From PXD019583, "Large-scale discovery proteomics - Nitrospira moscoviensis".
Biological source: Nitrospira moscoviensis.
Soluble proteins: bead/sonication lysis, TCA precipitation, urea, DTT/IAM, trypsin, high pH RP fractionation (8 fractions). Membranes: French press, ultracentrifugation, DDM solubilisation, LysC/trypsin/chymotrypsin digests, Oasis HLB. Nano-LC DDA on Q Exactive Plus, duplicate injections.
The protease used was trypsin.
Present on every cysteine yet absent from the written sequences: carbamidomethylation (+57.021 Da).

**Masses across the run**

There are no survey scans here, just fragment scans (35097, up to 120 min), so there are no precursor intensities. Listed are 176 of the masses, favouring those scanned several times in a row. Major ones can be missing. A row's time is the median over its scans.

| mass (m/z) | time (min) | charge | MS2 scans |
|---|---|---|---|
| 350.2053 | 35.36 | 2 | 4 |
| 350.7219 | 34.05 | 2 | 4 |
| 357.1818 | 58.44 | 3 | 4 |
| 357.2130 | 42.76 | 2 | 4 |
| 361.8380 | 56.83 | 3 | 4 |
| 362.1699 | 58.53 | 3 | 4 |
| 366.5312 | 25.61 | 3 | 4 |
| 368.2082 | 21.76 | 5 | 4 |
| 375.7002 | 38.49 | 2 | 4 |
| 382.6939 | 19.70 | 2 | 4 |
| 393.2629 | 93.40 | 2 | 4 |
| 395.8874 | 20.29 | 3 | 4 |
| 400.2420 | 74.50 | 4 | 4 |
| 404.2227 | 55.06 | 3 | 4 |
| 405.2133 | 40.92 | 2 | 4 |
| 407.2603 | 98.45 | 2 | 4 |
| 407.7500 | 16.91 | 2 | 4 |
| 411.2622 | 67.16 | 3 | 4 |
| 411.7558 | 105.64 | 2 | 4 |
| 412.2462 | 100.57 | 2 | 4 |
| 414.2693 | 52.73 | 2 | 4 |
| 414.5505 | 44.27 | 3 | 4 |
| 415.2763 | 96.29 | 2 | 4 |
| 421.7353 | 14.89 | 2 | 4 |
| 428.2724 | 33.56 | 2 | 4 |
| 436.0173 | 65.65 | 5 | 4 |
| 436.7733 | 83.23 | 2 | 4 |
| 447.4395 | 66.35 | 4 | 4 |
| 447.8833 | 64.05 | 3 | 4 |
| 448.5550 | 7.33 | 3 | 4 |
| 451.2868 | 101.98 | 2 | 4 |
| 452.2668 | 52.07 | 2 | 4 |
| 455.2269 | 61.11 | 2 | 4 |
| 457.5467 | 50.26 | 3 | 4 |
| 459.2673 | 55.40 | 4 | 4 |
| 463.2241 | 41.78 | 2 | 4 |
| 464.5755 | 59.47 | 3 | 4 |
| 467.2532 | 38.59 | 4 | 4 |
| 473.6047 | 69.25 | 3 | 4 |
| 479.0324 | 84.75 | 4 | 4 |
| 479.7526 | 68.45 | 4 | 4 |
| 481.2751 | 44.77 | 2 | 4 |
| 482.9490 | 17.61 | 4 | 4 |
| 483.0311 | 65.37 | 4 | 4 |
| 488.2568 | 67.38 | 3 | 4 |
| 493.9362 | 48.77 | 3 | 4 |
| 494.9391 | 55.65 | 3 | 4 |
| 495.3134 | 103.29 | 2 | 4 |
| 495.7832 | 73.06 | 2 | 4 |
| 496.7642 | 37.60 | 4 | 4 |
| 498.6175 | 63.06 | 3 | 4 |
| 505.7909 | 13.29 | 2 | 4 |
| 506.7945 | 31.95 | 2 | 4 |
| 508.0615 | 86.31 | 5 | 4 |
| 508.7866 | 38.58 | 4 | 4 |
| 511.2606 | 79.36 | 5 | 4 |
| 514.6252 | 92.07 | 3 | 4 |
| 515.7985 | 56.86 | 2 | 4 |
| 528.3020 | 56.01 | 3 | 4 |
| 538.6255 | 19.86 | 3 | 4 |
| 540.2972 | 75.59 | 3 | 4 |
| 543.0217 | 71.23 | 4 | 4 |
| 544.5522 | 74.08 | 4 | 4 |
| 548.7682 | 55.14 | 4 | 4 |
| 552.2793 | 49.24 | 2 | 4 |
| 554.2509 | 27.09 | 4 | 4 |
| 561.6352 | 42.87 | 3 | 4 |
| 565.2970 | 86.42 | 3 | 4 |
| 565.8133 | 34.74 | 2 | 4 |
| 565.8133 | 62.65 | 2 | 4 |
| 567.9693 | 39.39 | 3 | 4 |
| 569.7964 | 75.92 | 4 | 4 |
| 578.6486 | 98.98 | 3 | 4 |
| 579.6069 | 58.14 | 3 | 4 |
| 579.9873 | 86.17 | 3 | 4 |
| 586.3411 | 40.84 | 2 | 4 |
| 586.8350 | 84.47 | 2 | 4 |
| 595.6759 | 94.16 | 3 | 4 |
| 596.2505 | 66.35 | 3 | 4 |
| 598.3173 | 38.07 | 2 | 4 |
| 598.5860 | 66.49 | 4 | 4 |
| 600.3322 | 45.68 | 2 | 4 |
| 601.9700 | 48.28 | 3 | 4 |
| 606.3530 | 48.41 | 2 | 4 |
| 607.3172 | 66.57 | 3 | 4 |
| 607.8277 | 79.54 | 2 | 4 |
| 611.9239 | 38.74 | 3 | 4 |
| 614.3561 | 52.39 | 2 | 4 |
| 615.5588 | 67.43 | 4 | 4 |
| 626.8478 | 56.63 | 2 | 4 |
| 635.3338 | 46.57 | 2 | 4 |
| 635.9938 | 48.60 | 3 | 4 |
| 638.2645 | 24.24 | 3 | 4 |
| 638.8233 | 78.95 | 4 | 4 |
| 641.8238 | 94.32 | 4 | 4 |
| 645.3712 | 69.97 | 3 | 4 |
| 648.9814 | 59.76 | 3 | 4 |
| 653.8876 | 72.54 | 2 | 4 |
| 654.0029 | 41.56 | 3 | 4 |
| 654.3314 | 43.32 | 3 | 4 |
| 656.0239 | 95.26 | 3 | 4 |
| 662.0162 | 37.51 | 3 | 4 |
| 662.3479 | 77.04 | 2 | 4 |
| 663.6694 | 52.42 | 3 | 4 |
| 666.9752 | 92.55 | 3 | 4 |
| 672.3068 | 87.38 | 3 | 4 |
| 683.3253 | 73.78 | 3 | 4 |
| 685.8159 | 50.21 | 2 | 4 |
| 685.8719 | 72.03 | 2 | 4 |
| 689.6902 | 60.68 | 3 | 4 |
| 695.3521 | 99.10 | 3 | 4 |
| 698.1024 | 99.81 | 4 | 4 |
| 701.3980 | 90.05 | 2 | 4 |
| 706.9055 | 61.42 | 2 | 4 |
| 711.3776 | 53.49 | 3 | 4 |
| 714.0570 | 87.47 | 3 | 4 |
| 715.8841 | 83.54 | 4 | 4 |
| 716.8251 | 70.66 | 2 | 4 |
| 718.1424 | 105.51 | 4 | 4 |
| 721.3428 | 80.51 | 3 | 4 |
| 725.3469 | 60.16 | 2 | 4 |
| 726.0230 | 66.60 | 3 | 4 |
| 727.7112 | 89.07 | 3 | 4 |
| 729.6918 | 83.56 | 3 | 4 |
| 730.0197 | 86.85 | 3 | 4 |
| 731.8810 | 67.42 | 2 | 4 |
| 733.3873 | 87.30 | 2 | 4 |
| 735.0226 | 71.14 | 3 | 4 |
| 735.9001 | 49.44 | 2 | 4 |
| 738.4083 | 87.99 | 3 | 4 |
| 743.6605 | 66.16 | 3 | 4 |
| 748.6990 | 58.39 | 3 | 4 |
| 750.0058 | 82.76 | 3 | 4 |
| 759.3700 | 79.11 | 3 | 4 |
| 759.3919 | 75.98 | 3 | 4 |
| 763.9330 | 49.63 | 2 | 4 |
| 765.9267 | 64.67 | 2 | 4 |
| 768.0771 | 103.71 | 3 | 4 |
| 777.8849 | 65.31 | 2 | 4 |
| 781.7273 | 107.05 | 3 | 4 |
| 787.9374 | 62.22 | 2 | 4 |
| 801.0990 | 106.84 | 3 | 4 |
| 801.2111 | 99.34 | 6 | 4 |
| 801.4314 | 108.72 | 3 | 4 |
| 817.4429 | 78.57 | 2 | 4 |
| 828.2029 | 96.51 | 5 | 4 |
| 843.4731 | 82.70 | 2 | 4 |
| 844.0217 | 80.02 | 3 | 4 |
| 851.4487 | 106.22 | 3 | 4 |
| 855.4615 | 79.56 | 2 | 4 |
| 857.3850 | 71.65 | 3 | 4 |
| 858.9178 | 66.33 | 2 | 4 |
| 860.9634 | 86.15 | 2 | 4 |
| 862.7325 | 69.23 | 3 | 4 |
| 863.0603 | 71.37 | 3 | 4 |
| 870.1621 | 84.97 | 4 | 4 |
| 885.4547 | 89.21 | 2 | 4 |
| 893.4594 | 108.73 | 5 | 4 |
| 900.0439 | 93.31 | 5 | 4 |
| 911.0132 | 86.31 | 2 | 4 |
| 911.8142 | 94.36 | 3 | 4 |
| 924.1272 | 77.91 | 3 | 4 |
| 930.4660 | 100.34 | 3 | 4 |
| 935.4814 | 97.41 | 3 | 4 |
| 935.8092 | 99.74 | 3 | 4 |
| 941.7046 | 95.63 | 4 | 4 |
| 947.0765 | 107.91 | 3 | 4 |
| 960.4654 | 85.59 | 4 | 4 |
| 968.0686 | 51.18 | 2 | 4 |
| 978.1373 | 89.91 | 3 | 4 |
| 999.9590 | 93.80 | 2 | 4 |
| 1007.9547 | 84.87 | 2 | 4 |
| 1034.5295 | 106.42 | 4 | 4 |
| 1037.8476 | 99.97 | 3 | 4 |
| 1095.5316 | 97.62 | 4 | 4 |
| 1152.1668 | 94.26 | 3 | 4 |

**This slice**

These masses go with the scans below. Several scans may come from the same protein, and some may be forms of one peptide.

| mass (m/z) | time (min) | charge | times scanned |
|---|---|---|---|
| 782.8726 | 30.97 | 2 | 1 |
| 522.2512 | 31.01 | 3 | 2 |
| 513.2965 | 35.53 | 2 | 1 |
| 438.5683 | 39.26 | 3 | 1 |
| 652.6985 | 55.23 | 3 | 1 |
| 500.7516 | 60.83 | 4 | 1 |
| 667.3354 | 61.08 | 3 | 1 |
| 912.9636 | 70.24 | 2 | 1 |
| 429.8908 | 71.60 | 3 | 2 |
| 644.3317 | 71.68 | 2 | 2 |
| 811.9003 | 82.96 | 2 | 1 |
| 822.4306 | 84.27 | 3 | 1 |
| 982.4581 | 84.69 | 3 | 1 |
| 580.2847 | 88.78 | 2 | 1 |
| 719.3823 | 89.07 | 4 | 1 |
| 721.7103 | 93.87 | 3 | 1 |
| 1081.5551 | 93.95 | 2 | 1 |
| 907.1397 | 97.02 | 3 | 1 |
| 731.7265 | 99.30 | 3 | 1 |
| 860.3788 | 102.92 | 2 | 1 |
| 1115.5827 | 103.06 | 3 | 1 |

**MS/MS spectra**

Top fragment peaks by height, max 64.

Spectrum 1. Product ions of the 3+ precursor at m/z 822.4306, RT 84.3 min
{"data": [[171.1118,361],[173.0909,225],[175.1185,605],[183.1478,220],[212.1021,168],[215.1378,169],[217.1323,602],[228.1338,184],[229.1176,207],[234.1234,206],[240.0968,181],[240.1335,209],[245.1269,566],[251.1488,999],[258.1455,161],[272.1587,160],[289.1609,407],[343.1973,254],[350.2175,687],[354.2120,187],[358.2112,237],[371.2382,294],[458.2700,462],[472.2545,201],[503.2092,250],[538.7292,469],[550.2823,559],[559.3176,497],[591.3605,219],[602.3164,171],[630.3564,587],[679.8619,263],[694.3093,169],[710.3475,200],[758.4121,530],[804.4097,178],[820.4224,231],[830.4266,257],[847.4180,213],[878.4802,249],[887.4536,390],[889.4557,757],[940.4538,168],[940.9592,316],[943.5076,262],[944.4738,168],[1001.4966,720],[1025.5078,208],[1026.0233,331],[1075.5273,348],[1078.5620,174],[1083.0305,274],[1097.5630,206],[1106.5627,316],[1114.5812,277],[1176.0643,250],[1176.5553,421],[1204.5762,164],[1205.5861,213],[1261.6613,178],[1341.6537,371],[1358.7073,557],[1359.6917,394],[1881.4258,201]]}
Peaks accounted for: 175.12 y1 | 354.21 y3-NH3 | 358.21 int(PFL) | 371.24 y3 | 458.27 y4 | 472.25 b9++ | 559.32 y5 | 602.32 b11++ | 630.36 y6 | 679.86 y12++ | 758.41 y7 | 830.43 b8 | 887.45 y8 | 943.51 b9 | 944.47 b17-H2O++ | 1001.50 y9 | 1097.56 y10-NH3 | 1106.56 b10 | 1114.58 y10 | 1261.66 y11 | 1358.71 y12
Candidate peptides:
1) SSKEVLEGLYPFLNEQATSPVR at M+1 [99%]
Source protein: Phosphoheptose isomerase (gmhA, A0A088ND31)

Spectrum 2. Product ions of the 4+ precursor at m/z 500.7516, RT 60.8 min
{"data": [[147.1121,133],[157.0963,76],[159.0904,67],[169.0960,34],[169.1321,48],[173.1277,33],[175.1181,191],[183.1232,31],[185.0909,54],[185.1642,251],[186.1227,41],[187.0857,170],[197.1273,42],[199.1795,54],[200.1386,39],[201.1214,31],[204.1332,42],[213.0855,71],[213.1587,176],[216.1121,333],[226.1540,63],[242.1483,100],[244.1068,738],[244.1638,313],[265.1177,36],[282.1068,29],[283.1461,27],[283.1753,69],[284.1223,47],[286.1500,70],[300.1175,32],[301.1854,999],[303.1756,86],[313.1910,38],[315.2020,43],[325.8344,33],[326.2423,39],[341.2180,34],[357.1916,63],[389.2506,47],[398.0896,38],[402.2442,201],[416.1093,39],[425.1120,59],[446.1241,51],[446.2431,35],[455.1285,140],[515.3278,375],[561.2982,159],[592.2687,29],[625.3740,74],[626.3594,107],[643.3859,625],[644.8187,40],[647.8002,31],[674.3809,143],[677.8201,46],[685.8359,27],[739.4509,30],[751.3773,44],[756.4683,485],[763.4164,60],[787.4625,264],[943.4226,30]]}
Peaks accounted for: 147.11 y1 | 157.10 a2 | 185.09 b2 | 226.15 y2-H2O | 244.16 y2 | 282.11 b3-H2O | 300.12 b3 | 315.20 y3 | 446.24 y4 | 647.80 b12++ | 751.38 y13++ | 763.42 y7
Candidate peptides:
1) SPDAKPVEEHFGFLMAPK [90%]
Source protein: Putative Cytochrome P450 (NITMOv2_0520, A0A0K2G7L5)
Looks chimeric with: GWIQLVQR, 2+, precursor 500.29. Ions: 175.12 y1 | 244.11 b2 | 303.18 y2 | 357.19 b3 | 402.24 y3 | 515.33 y4 | 643.39 y5 | 756.47 y6

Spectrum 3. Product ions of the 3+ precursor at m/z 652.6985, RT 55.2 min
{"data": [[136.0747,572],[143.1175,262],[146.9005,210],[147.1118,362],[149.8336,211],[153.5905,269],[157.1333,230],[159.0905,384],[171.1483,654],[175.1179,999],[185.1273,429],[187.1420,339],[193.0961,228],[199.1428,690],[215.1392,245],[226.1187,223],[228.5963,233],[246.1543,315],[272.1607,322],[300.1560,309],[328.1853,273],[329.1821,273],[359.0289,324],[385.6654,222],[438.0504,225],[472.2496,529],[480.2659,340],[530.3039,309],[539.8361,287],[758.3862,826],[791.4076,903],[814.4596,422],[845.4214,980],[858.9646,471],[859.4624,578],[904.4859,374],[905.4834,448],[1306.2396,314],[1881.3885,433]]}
Peaks accounted for: 175.12 y1 | 246.15 y2 | 272.16 int(GLT) | 300.16 int(ELG) | 329.18 b3 | 530.30 y6 | 758.39 y9 | 814.46 b8 | 845.42 y10
Candidate peptides:
1) AKELGLTTIALSGGNGGAVAR [90%]
Source protein: Phosphoheptose isomerase (gmhA, A0A088ND31)

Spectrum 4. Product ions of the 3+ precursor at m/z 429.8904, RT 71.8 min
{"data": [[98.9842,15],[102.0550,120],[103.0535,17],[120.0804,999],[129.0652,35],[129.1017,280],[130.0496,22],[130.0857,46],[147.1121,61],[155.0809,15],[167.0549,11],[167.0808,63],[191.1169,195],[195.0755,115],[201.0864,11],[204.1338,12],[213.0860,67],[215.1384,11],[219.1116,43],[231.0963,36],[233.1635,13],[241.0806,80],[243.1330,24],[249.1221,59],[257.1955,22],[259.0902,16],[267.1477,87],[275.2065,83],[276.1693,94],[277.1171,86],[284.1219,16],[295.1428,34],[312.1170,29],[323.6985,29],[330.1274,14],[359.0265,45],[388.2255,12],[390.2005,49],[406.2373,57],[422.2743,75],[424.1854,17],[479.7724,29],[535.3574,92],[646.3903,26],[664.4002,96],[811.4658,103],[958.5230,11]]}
Peaks accounted for: 102.06 a1 | 120.08 imm(F) | 129.10 y1-H2O | 130.09 y1-NH3 | 147.11 y1 | 191.12 int(AF-CO) | 201.09 int(EA) | 215.14 int(EL-CO) | 219.11 int(AF) | 231.10 a2 | 241.08 b2-H2O | 243.13 int(EL) | 249.12 int(FE-CO) | 257.20 y2-H2O | 259.09 b2 | 267.15 int(FF-CO) | 275.21 y2 | 276.17 int(FK) | 277.12 int(FE) | 295.14 int(FF) | 312.12 b3-H2O | 323.70 y5-H2O++ | 330.13 b3 | 390.20 int(FEL) | 406.24 y6++ | 422.27 y3 | 424.19 int(FFE) | 479.77 y7++ | 535.36 y4 | 646.39 y5-H2O | 664.40 y5 | 811.47 y6
Candidate peptides:
1) EEAFFELFKK [99%]
Source protein: Phosphate transport regulator (NITMOv2_0712, A0A0K2G864)

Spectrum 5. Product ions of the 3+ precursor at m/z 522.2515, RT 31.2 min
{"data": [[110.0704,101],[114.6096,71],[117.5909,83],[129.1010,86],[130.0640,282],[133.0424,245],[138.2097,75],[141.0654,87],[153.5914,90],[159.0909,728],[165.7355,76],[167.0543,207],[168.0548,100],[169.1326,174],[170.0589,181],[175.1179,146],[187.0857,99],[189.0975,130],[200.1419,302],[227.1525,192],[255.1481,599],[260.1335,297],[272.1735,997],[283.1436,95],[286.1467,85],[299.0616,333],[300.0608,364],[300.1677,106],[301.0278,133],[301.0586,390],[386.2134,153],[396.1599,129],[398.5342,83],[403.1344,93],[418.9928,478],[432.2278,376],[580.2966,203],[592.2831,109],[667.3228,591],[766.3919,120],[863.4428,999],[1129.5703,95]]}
Peaks accounted for: 110.07 imm(H) | 133.04 imm(C(cam)) | 159.09 imm(W) | 175.12 y1 | 272.17 y2 | 300.17 b2 | 386.21 y3 | 396.16 int(SGHN) | 432.23 y8++ | 580.30 y5 | 592.28 int(PVSGHN) | 667.32 y6 | 766.39 y7 | 863.44 y8
Candidate peptides:
1) WLAGGGCPVSGHNPR [99%]
Source protein: Putative Cytochrome P450 (NITMOv2_0520, A0A0K2G7L5)

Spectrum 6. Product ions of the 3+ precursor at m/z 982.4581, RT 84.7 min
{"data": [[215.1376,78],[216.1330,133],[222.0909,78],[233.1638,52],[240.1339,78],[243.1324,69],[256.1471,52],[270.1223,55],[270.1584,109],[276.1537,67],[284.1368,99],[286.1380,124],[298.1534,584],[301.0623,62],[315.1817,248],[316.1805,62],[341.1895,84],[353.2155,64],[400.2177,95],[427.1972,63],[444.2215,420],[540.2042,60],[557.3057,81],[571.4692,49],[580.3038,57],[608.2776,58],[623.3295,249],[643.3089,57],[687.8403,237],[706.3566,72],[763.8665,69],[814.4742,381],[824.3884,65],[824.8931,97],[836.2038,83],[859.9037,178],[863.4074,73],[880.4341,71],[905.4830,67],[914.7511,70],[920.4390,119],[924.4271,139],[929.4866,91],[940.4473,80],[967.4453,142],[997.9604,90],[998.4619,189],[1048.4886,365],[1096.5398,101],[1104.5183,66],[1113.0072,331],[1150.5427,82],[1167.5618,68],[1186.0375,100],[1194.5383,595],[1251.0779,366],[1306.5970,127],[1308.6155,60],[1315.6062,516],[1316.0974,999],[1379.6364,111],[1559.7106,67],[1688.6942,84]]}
Peaks accounted for: 215.14 int(EI-CO) | 243.13 int(EI) | 286.14 int(DVA) | 298.15 b2-NH3 | 315.18 b2 | 400.22 y3-NH3 | 427.20 b3-NH3 | 444.22 b3 | 557.31 b4 | 687.84 y11++ | 814.47 y7 | 824.39 y14++ | 824.89 y14++ M+1 | 859.90 y15++ | 924.43 y16++ | 997.96 y17++ | 998.46 y17++ M+1 | 1048.49 y18++ | 1113.01 y19++ | 1194.54 y20++ | 1251.08 y21++ | 1306.60 y22-H2O++ | 1315.61 y22++ | 1316.10 y22++ M+1 | 1379.64 y23++
Candidate peptides:
1) WKEIYETFEAGTDRCEDVANILER at M+1 [99%]
Source protein: Phosphate transport regulator (NITMOv2_0712, A0A0K2G864)

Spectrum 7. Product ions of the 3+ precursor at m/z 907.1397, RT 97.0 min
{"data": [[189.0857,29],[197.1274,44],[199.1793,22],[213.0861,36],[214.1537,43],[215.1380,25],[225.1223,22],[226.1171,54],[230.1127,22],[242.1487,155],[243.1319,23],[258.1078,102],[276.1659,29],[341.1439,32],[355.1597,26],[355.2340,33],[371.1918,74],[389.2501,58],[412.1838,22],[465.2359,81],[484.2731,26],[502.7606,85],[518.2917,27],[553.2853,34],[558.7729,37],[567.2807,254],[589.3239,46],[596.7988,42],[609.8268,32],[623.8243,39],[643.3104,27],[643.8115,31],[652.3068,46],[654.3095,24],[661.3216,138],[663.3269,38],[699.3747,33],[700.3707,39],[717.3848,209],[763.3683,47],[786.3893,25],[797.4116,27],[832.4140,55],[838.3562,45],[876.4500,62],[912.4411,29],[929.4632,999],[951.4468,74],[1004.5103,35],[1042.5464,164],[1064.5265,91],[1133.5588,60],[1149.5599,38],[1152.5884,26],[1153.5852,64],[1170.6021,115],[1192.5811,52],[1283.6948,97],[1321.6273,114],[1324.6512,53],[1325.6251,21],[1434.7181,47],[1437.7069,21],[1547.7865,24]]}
Peaks accounted for: 189.09 b2 | 197.13 int(LT-H2O) | 213.09 int(PD) | 214.15 int(LQ-CO) | 215.14 int(LT) | 225.12 int(EI-H2O) | 226.12 int(PQ) | 230.11 int(QE-CO) | 242.15 int(LQ) | 243.13 int(EI) | 258.11 int(QE) | 276.17 y2 | 341.14 int(PDQ) | 355.16 int(PQE) | 355.23 int(LLQ) | 371.19 int(LQE) | 389.25 y3 | 465.24 y8++ | 484.27 int(LLQE) | 518.29 y4 | 589.32 y5 | 596.80 b11++ | 652.31 b12-H2O++ | 654.31 int(PDQAEL) | 661.32 b12++ | 699.37 y6-H2O | 700.37 y6-NH3 | 717.38 y6 | 832.41 y7 | 838.36 b8 | 912.44 y8-NH3 | 929.46 y8 | 951.45 b9 | 1042.55 y9 | 1064.53 b10 | 1152.59 y10-H2O | 1153.59 y10-NH3 | 1170.60 y10 | 1192.58 b11 | 1283.69 y11 | 1321.63 b12 | 1434.72 b13 | 1547.79 b14
Candidate peptides:
1) STPQESHALLQEILQIPDQAELTR at M+2 [99%]
Source protein: EVE domain-containing protein (NITMOv2_1337, A0A0K2G9Z4)

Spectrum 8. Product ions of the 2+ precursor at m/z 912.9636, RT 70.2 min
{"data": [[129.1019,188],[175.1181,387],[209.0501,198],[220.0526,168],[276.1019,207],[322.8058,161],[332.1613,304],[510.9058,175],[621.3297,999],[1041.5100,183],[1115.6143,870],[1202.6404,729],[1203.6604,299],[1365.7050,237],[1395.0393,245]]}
Peaks accounted for: 175.12 y1 | 332.16 b3 | 621.33 y5 | 1115.61 y10 | 1202.64 y11 | 1365.71 y12
Candidate peptides:
1) IAM(+15.99)QYSPLNAVPYVSR [90%]
Source protein: Peptidase M24 (NITMOv2_0188, A0A0K2G6Q5)

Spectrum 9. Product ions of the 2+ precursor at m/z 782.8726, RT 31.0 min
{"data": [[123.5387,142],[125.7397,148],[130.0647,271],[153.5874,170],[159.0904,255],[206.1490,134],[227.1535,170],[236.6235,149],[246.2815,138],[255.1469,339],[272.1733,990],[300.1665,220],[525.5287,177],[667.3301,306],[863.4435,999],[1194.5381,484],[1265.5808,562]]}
The same neutral mass as scan 5, at another charge and at about the same time. Recurring here: that scan's b2, y2, y6 and y8.
Peaks accounted for: 159.09 imm(W) | 255.15 y2-NH3 | 272.17 y2 | 300.17 b2 | 667.33 y6 | 863.44 y8 | 1194.54 y12 | 1265.58 y13
Candidate peptides:
1) WLAGGGCPVSGHNPR [90%]
Source protein: Putative Cytochrome P450 (NITMOv2_0520, A0A0K2G7L5)

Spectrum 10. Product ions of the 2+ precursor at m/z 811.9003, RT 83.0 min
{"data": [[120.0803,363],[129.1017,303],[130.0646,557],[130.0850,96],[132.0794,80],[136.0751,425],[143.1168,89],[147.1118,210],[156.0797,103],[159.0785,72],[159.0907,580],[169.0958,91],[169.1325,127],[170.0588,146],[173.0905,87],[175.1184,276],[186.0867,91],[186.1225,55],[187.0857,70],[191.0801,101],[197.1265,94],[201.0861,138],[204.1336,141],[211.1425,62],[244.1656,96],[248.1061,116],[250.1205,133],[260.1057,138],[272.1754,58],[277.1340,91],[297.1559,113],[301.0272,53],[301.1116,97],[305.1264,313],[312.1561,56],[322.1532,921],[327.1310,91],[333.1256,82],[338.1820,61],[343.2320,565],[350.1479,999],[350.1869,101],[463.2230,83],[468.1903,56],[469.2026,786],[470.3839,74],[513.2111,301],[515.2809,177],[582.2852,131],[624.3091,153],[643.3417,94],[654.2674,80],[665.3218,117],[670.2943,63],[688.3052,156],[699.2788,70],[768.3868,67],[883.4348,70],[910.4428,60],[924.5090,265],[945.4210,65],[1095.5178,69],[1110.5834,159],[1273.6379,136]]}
Peaks accounted for: 129.10 y1-H2O | 130.09 y1-NH3 | 136.08 imm(Y) | 147.11 y1 | 159.09 imm(W) | 169.10 int(PA) | 169.13 int(PV-CO) | 186.09 int(QG) | 197.13 int(PV) | 211.14 int(IP) | 297.16 int(PAQ) | 301.11 int(QGD) | 312.16 int(DPV) | 322.15 a2 | 327.13 int(YY) | 343.23 y3 | 350.15 b2 | 469.20 int(PAQGD) | 513.21 b3 | 515.28 y5 | 643.34 y6 | 699.28 b4 | 924.51 y9 | 1110.58 y10 | 1273.64 y11
Candidate peptides:
1) WYYWIPAQGDPVK [99%]
Source protein: Peptidase M24 (NITMOv2_0188, A0A0K2G6Q5)

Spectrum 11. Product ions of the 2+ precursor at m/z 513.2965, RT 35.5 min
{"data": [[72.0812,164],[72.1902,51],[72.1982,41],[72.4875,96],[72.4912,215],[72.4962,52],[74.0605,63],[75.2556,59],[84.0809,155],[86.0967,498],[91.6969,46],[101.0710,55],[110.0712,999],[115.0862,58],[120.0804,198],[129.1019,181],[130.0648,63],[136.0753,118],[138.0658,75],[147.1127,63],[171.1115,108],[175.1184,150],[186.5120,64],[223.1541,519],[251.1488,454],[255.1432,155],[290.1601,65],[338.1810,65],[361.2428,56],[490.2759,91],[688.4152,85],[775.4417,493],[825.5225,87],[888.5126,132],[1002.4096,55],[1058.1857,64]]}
Peaks accounted for: 72.08 imm(V) | 86.10 imm(L/I) | 110.07 imm(H) | 120.08 imm(F) | 175.12 y1 | 223.15 a2 | 251.15 b2 | 255.14 y2-NH3 | 338.18 b3 | 490.28 y4 | 688.42 y6 | 775.44 y7
Candidate peptides:
1) HLSVVFAPR [99%]
Source protein: Putative Cytochrome P450 (NITMOv2_0520, A0A0K2G7L5)

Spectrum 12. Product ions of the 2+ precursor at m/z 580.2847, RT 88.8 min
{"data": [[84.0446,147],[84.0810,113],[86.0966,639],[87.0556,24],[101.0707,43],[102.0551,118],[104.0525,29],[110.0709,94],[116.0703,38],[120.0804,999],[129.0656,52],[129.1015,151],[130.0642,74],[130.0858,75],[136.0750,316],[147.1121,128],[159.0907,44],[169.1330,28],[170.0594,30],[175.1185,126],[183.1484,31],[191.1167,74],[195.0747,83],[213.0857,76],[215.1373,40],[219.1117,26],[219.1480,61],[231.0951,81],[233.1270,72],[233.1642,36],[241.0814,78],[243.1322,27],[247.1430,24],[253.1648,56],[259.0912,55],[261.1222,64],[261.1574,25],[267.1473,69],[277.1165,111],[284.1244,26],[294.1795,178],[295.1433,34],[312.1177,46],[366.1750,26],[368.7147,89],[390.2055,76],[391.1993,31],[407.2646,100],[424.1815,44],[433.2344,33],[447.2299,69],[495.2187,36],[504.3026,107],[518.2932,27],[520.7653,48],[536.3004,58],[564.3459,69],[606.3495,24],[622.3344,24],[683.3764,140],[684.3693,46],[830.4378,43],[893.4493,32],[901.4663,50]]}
Against scan 4, the neutral mass is about 128.09 Da lighter. Shared peaks include that scan's b2 and y1. Shifted by that mass: that scan's y3 to 294.18 (y2 here), y4 to 407.26 (y3 here), y5 to 536.30 (y4 here), y6 to 683.38 (y5 here).
Peaks accounted for: 84.04 imm(E-H2O) | 84.08 imm(K-NH3) | 86.10 imm(L/I) | 102.06 a1 | 120.08 imm(F) | 129.10 y1-H2O | 130.09 y1-NH3 | 147.11 y1 | 191.12 int(AF-CO) | 215.14 int(EL-CO) | 219.11 int(AF) | 231.10 a2 | 233.16 int(LF-CO) | 241.08 b2-H2O | 243.13 int(EL) | 259.09 b2 | 261.16 int(LF) | 267.15 int(FF-CO) | 277.12 int(FE) | 294.18 y2 | 295.14 int(FF) | 312.12 b3-H2O | 407.26 y3 | 424.18 int(FFE) | 495.22 int(EAFF) | 518.29 y4-H2O | 536.30 y4 | 683.38 y5 | 830.44 y6 | 901.47 y7
Candidate peptides:
1) EEAFFELFK [99%]
Source protein: Phosphate transport regulator (NITMOv2_0712, A0A0K2G864)

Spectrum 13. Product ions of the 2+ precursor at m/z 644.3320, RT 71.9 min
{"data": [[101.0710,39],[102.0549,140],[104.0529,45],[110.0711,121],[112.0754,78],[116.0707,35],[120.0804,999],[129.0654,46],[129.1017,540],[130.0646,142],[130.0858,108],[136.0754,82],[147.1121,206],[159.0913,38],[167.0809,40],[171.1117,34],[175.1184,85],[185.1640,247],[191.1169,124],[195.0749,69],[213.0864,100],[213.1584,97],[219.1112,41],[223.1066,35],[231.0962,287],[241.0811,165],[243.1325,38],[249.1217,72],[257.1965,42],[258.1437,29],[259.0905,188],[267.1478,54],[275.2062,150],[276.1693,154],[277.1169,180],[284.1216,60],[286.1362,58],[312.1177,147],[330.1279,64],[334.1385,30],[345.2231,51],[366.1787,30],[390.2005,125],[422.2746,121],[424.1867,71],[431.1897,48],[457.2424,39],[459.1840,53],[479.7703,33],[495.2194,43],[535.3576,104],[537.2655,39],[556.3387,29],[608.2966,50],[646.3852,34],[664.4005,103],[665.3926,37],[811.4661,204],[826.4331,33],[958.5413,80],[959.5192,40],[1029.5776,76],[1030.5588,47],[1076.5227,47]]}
Same neutral mass as scan 4, at another charge and at about the same time. Shared peaks include scan 4's b3, y1, y2, y3, y4, y5, y6 and y7++.
Peaks accounted for: 102.05 a1 | 120.08 imm(F) | 129.10 y1-H2O | 130.09 y1-NH3 | 147.11 y1 | 191.12 int(AF-CO) | 219.11 int(AF) | 231.10 a2 | 241.08 b2-H2O | 243.13 int(EL) | 249.12 int(FE-CO) | 257.20 y2-H2O | 259.09 b2 | 275.21 y2 | 276.17 int(FK) | 277.12 int(FE) | 312.12 b3-H2O | 330.13 b3 | 366.18 int(AFF) | 390.20 int(FEL) | 422.27 y3 | 424.19 int(FFE) | 459.18 b4-H2O | 479.77 y7++ | 495.22 int(EAFF) | 535.36 y4 | 537.27 int(FFEL) | 646.39 y5-H2O | 664.40 y5 | 811.47 y6 | 958.54 y7 | 1029.58 y8
Candidate peptides:
1) EEAFFELFKK [99%]
Source protein: Phosphate transport regulator (NITMOv2_0712, A0A0K2G864)

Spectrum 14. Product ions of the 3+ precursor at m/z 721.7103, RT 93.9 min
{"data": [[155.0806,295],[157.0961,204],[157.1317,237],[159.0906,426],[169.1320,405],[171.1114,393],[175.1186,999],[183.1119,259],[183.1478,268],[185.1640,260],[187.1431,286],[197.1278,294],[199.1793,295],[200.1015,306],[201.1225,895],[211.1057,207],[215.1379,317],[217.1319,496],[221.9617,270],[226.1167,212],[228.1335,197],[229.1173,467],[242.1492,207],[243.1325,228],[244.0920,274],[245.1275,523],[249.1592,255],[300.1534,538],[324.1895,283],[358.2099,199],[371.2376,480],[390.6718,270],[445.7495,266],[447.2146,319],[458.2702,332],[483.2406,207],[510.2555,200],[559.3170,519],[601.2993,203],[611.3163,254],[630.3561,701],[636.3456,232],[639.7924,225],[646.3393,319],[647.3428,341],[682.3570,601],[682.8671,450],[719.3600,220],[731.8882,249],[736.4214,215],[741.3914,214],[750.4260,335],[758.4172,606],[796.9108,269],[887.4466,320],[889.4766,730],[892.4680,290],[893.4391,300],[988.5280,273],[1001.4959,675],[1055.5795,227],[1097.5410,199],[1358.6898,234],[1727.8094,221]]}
Peaks accounted for: 175.12 y1 | 201.12 a2 | 211.11 b2-H2O | 229.12 b2 | 300.15 int(LEG) | 324.19 b3-H2O | 358.21 int(PFL) | 371.24 y3 | 458.27 y4 | 510.26 b5-H2O | 559.32 y5 | 601.30 int(PFLNE) | 630.36 y6 | 741.39 y7-NH3 | 758.42 y7 | 887.45 y8 | 1001.50 y9 | 1097.54 y10-NH3 | 1358.69 y12
Candidate peptides:
1) EVLEGLYPFLNEQATSPVR at M+1 [99%]
Source protein: Phosphoheptose isomerase (gmhA, A0A088ND31)

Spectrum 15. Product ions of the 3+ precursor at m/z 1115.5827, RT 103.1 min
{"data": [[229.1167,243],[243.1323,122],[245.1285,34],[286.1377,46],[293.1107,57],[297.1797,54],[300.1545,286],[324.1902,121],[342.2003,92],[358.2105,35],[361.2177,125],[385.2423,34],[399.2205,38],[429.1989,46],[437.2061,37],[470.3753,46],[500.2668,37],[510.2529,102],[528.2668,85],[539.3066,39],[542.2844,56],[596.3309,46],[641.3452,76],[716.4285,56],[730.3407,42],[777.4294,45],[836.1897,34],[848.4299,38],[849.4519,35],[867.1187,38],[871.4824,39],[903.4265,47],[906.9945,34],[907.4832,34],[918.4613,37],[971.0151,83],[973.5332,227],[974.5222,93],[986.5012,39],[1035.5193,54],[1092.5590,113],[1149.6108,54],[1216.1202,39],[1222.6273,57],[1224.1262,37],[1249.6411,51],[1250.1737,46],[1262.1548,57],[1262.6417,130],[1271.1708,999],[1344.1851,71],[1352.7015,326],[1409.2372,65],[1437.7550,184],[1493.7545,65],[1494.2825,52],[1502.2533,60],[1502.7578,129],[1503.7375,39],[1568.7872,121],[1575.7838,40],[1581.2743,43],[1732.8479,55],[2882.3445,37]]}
Peaks accounted for: 229.12 b2 | 243.13 int(LE) | 245.13 int(PF) | 286.14 int(TSP) | 300.15 int(LEG) | 324.19 b3-H2O | 342.20 b3 | 358.21 int(PFL) | 361.22 y3 | 399.22 int(VLEG) | 500.27 a5 | 510.25 b5-H2O | 528.27 b5 | 641.35 b6 | 716.43 y6 | 777.43 y13++ | 871.48 y15++ | 906.99 y16++ | 971.02 y17++ | 973.53 y8 | 1092.56 y19++ | 1222.63 y21++ | 1262.15 y22-H2O++ | 1262.64 y22-NH3++ | 1271.17 y22++ | 1344.19 y23-NH3++ | 1352.70 y23++ | 1409.24 y24++ | 1437.76 y25++ | 1493.75 y26-NH3++ | 1502.25 y26++ | 1502.76 y26++ M+1
Candidate peptides:
1) EVLEGLYPFLNEQATSPVRLDQELLESVR [99%]
Source protein: Phosphoheptose isomerase (gmhA, A0A088ND31)

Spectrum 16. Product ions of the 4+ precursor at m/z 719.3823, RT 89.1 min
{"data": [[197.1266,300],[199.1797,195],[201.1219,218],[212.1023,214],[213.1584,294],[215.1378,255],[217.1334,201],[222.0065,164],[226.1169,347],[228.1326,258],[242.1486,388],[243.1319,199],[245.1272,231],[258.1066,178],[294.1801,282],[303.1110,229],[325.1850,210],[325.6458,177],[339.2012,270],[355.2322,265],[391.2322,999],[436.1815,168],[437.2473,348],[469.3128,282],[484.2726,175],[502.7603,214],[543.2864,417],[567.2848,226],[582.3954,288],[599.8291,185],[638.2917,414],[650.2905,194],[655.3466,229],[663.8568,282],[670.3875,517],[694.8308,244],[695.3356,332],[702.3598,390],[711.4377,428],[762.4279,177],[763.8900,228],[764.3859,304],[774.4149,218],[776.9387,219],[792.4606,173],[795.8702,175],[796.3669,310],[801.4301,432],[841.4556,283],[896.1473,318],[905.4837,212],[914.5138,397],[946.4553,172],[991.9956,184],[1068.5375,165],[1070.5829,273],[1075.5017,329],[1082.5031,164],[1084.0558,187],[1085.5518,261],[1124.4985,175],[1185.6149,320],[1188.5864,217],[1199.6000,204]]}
Peaks accounted for: 437.25 y7++ | 543.29 y9++ | 599.83 y10++ | 655.35 y11-NH3++ | 663.86 y11++ | 774.41 b14++ | 776.94 y13++ | 841.46 y14++ | 905.48 y15++ | 992.00 b18-H2O++ | 1068.54 y9-NH3 | 1085.55 y9
Candidate peptides:
1) STPQESHALLQEILQIPDQAELTRR at M+1 [90%]
Source protein: EVE domain-containing protein (NITMOv2_1337, A0A0K2G9Z4)

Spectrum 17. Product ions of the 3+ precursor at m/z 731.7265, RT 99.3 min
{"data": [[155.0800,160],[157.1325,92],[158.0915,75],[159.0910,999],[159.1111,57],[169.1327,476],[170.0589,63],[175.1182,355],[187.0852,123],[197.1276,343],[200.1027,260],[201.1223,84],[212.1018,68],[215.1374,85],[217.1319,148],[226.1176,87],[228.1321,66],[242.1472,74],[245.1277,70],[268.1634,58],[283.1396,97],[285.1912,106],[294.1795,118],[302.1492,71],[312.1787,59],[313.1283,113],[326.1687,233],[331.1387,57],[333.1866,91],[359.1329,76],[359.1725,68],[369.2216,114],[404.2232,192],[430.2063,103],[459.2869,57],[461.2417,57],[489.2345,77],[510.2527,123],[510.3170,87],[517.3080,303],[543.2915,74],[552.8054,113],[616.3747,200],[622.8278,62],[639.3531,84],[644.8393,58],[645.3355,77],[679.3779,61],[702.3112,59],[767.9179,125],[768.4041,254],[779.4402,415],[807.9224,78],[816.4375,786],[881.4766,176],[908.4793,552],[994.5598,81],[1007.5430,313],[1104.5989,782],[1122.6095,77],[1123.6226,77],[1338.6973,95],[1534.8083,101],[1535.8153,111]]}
Peaks accounted for: 158.09 y1-NH3 | 175.12 y1 | 200.10 b3 | 242.15 int(GAL) | 294.18 int(PPV) | 312.18 y2 | 510.25 int(PPVTD) | 510.32 y4 | 543.29 b6-H2O | 552.81 y9-H2O++ | 639.35 y5 | 767.92 y13++ | 768.40 y6 | 807.92 y14-NH3++ | 816.44 y14++ | 881.48 y7 | 994.56 y8 | 1104.60 y9-H2O | 1122.61 y9 | 1123.62 y9 M+1 | 1338.70 y11 | 1534.81 y13 | 1535.82 b15-H2O
Candidate peptides:
1) AGALTFPPVTDQLLEEVVHR at M+1 [99%]
Source protein: DNA polymerase, beta domain protein region (NITMOv2_1939, A0A0K2GBN1)

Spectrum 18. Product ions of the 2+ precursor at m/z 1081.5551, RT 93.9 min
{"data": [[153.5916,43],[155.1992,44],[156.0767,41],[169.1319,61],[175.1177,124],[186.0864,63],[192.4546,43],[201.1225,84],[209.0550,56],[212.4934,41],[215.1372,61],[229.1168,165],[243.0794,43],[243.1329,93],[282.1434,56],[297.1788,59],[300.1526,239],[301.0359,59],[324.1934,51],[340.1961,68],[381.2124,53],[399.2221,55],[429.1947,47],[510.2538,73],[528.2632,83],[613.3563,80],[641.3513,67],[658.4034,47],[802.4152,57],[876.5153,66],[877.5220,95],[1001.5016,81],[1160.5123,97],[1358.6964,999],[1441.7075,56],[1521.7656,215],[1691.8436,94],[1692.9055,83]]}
Compared with scan 15, this peptide measures about 1182.63 Da lighter. Recurring here: that scan's b2, b5 and b6.
Peaks accounted for: 175.12 y1 | 201.12 a2 | 215.14 int(LE-CO) | 229.12 b2 | 243.13 int(LE) | 282.14 int(LEG-H2O) | 300.15 int(LEG) | 324.19 b3-H2O | 399.22 int(VLEG) | 510.25 b5-H2O | 528.26 b5 | 613.36 a6 | 641.35 b6 | 1001.50 y9 | 1358.70 y12 | 1521.77 y13 | 1691.84 y15
Candidate peptides:
1) EVLEGLYPFLNEQATSPVR [90%]
Source protein: Phosphoheptose isomerase (gmhA, A0A088ND31)

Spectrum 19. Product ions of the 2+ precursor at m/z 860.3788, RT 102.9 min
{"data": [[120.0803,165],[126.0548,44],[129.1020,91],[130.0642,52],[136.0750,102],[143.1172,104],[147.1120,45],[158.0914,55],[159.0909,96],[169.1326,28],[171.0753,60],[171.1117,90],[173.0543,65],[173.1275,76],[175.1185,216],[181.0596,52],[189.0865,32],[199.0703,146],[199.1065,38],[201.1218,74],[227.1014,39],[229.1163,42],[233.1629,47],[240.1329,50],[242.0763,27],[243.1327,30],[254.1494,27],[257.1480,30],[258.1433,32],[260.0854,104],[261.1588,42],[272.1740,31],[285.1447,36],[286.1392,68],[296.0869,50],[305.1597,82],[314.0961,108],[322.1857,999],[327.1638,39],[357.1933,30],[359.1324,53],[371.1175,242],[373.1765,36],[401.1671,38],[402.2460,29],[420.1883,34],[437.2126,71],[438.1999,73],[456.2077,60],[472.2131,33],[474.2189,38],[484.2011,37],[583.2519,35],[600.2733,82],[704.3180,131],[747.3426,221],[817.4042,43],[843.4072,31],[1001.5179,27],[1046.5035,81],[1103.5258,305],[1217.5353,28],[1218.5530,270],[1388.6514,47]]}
Peaks accounted for: 120.08 imm(F) | 136.08 imm(Y) | 143.12 int(GL-CO) | 158.09 y1-NH3 | 159.09 imm(W) | 171.11 int(GL) | 173.05 int(DG) | 175.12 y1 | 189.09 a2 | 199.07 b2-H2O | 201.12 int(LD-CO) | 229.12 int(LD) | 233.16 int(LF-CO) | 242.08 int(SDG-H2O) | 260.09 int(SDG) | 261.16 int(LF) | 286.14 int(DGL) | 305.16 y2-NH3 | 314.10 b3-H2O | 322.19 y2 | 357.19 int(GWL) | 359.13 int(DGW) | 371.12 b4-H2O | 401.17 int(DGLD) | 420.19 y3-NH3 | 437.21 y3 | 472.21 int(LDGW) | 484.20 b5-H2O | 583.25 y4-NH3 | 600.27 y4 | 747.34 y5 | 843.41 y6-NH3 | 1046.50 y7 | 1103.53 y8 | 1218.55 y9 | 1388.65 y11
Candidate peptides:
1) ESDGLDGWLFYDFR [99%]
Source protein: Peptidase M24 (NITMOv2_0188, A0A0K2G6Q5)

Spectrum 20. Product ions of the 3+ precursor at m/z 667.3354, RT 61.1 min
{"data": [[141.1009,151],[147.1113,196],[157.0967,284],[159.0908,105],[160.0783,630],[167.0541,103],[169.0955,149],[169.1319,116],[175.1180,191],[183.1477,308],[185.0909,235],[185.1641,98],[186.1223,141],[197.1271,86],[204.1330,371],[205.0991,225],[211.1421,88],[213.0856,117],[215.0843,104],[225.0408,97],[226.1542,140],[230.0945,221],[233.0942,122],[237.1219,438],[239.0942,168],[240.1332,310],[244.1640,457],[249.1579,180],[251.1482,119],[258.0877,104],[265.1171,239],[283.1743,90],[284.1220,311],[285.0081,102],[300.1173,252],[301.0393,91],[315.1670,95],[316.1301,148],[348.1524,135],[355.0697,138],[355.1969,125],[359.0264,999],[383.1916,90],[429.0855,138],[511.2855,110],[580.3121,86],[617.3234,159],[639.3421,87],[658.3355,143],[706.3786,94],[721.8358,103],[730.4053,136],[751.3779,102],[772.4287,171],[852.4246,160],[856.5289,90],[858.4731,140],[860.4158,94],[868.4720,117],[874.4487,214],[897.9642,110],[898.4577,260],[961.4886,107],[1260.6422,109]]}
Same neutral mass as scan 2, in a different charge state and at about the same time. Recurring here: scan 2's b2, b3, y1, y2 and y13++.
Peaks accounted for: 147.11 y1 | 157.10 a2 | 185.09 b2 | 226.15 y2-H2O | 244.16 y2 | 300.12 b3 | 751.38 y13++
Candidate peptides:
1) SPDAKPVEEHFGFLMAPK [90%]
Source protein: Putative Cytochrome P450 (NITMOv2_0520, A0A0K2G7L5)

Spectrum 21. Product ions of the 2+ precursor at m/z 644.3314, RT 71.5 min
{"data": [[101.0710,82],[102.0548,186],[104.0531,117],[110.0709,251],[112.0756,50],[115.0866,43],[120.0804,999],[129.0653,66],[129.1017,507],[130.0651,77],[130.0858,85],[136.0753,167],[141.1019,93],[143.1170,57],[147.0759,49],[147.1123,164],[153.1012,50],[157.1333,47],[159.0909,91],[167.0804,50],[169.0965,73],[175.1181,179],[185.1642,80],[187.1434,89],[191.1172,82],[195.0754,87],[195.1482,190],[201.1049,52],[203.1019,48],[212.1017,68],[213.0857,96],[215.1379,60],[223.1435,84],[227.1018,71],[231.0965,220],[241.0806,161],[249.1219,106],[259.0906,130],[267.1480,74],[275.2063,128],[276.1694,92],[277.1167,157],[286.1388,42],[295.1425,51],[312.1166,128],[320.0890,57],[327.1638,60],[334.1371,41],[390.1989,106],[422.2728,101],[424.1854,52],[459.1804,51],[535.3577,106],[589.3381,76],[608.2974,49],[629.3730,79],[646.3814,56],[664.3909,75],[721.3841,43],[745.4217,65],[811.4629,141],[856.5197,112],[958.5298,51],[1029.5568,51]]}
The same neutral mass as scan 4, in a different charge state and at about the same time. Shared peaks include that scan's b2, y1, y2, y3, y4, y5 and y6.
Peaks accounted for: 102.05 a1 | 120.08 imm(F) | 129.10 y1-H2O | 130.09 y1-NH3 | 147.11 y1 | 231.10 a2 | 241.08 b2-H2O | 259.09 b2 | 275.21 y2 | 312.12 b3-H2O | 390.20 int(FEL) | 422.27 y3 | 424.19 int(FFE) | 459.18 b4-H2O | 535.36 y4 | 646.38 y5-H2O | 664.39 y5 | 811.46 y6 | 958.53 y7 | 1029.56 y8
Candidate peptides:
1) EEAFFELFKK [99%]
Source protein: Phosphate transport regulator (NITMOv2_0712, A0A0K2G864)

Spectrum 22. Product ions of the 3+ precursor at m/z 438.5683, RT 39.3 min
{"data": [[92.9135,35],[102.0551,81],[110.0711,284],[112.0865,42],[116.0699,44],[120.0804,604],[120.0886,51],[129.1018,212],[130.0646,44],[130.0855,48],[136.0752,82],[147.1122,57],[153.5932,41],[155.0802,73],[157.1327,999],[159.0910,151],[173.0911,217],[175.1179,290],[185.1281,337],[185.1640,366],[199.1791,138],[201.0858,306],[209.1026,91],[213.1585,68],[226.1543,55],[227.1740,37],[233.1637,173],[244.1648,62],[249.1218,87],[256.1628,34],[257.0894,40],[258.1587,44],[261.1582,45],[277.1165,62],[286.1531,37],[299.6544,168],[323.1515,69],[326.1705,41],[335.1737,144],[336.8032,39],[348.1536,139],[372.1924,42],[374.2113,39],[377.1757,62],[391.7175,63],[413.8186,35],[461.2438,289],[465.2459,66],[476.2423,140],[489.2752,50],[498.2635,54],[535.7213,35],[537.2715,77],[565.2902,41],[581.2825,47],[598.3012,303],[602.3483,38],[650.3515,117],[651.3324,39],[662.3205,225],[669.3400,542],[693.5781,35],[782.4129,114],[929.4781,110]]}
Peaks accounted for: 102.06 imm(E) | 110.07 imm(H) | 112.09 imm(R-NH3) | 120.08 imm(F) | 157.13 a2 | 173.09 int(AE-CO) | 175.12 y1 | 185.13 b2 | 201.09 int(AE) | 209.10 int(AH) | 233.16 int(FI-CO) | 249.12 int(EF-CO) | 256.16 b3 | 261.16 int(FI) | 277.12 int(EF) | 299.65 y5++ | 326.17 y6-H2O++ | 335.17 y6++ | 348.15 int(AEF) | 374.21 y3 | 391.72 y7++ | 461.24 y4 | 465.25 y8++ | 565.29 y10++ | 581.28 y5-NH3 | 598.30 y5 | 651.33 y6-H2O | 669.34 y6 | 782.41 y7 | 929.48 y8
Candidate peptides:
1) ALAEFIAHSQAR [99%]
Source protein: Putative Cytochrome P450 (NITMOv2_0520, A0A0K2G7L5)

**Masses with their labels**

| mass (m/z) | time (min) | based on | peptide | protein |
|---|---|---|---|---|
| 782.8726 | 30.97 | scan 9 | WLAGGGCPVSGHNPR | Putative Cytochrome P450 (A0A0K2G7L5) |
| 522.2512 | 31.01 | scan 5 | WLAGGGCPVSGHNPR | Putative Cytochrome P450 (A0A0K2G7L5) |
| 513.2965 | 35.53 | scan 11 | HLSVVFAPR | Putative Cytochrome P450 (A0A0K2G7L5) |
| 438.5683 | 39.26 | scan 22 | ALAEFIAHSQAR | Putative Cytochrome P450 (A0A0K2G7L5) |
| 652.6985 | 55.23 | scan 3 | AKELGLTTIALSGGNGGAVAR | gmhA |
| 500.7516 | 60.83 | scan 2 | SPDAKPVEEHFGFLMAPK | Putative Cytochrome P450 (A0A0K2G7L5) |
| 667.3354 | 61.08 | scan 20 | SPDAKPVEEHFGFLMAPK | Putative Cytochrome P450 (A0A0K2G7L5) |
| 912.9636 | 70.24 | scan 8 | IAM(+15.99)QYSPLNAVPYVSR | Peptidase M24 (A0A0K2G6Q5) |
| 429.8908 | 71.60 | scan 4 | EEAFFELFKK | Phosphate transport regulator (A0A0K2G864) |
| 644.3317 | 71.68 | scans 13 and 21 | EEAFFELFKK | Phosphate transport regulator (A0A0K2G864) |
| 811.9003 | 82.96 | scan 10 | WYYWIPAQGDPVK | Peptidase M24 (A0A0K2G6Q5) |
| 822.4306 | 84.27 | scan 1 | SSKEVLEGLYPFLNEQATSPVR at M+1 | gmhA |
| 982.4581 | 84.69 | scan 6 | WKEIYETFEAGTDRCEDVANILER at M+1 | Phosphate transport regulator (A0A0K2G864) |
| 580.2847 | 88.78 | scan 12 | EEAFFELFK | Phosphate transport regulator (A0A0K2G864) |
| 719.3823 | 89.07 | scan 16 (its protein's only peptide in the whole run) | STPQESHALLQEILQIPDQAELTRR at M+1 | EVE domain-containing protein (A0A0K2G9Z4) (rests on one peptide) |
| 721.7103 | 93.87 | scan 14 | EVLEGLYPFLNEQATSPVR at M+1 | gmhA |
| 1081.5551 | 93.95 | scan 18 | EVLEGLYPFLNEQATSPVR | gmhA |
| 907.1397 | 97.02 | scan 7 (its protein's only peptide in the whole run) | STPQESHALLQEILQIPDQAELTR at M+2 | EVE domain-containing protein (A0A0K2G9Z4) (rests on one peptide) |
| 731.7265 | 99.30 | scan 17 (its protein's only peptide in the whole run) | AGALTFPPVTDQLLEEVVHR at M+1 | DNA polymerase, beta domain protein region (A0A0K2GBN1) (rests on one peptide) |
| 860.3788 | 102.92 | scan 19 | ESDGLDGWLFYDFR | Peptidase M24 (A0A0K2G6Q5) |
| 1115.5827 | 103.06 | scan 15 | EVLEGLYPFLNEQATSPVRLDQELLESVR | gmhA |

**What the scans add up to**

- Scans 1, 3, 14, 15 and 18: 4 peptides of Phosphoheptose isomerase (gmhA, A0A088ND31). These scans cover residues 2-33 and 159-179 of its 229 residues.
- Scans 2, 5, 9, 11, 20 and 22: 4 peptides of Putative Cytochrome P450 (NITMOv2_0520, A0A0K2G7L5). These scans cover residues 245-256, 415-429 and 467-493 of its 515 residues.
- Scans 4, 6, 12, 13 and 21: 3 peptides of Phosphate transport regulator (NITMOv2_0712, A0A0K2G864). These scans cover residues 8-17 and 176-199 of its 205 residues.
- Scans 7 and 16: 2 peptides of EVE domain-containing protein (NITMOv2_1337, A0A0K2G9Z4). These scans cover residues 102-126 of its 154 residues.
- Scans 8, 10 and 19: 3 peptides of Peptidase M24 (NITMOv2_0188, A0A0K2G6Q5). These scans cover residues 22-35, 57-69 and 109-124 of its 403 residues.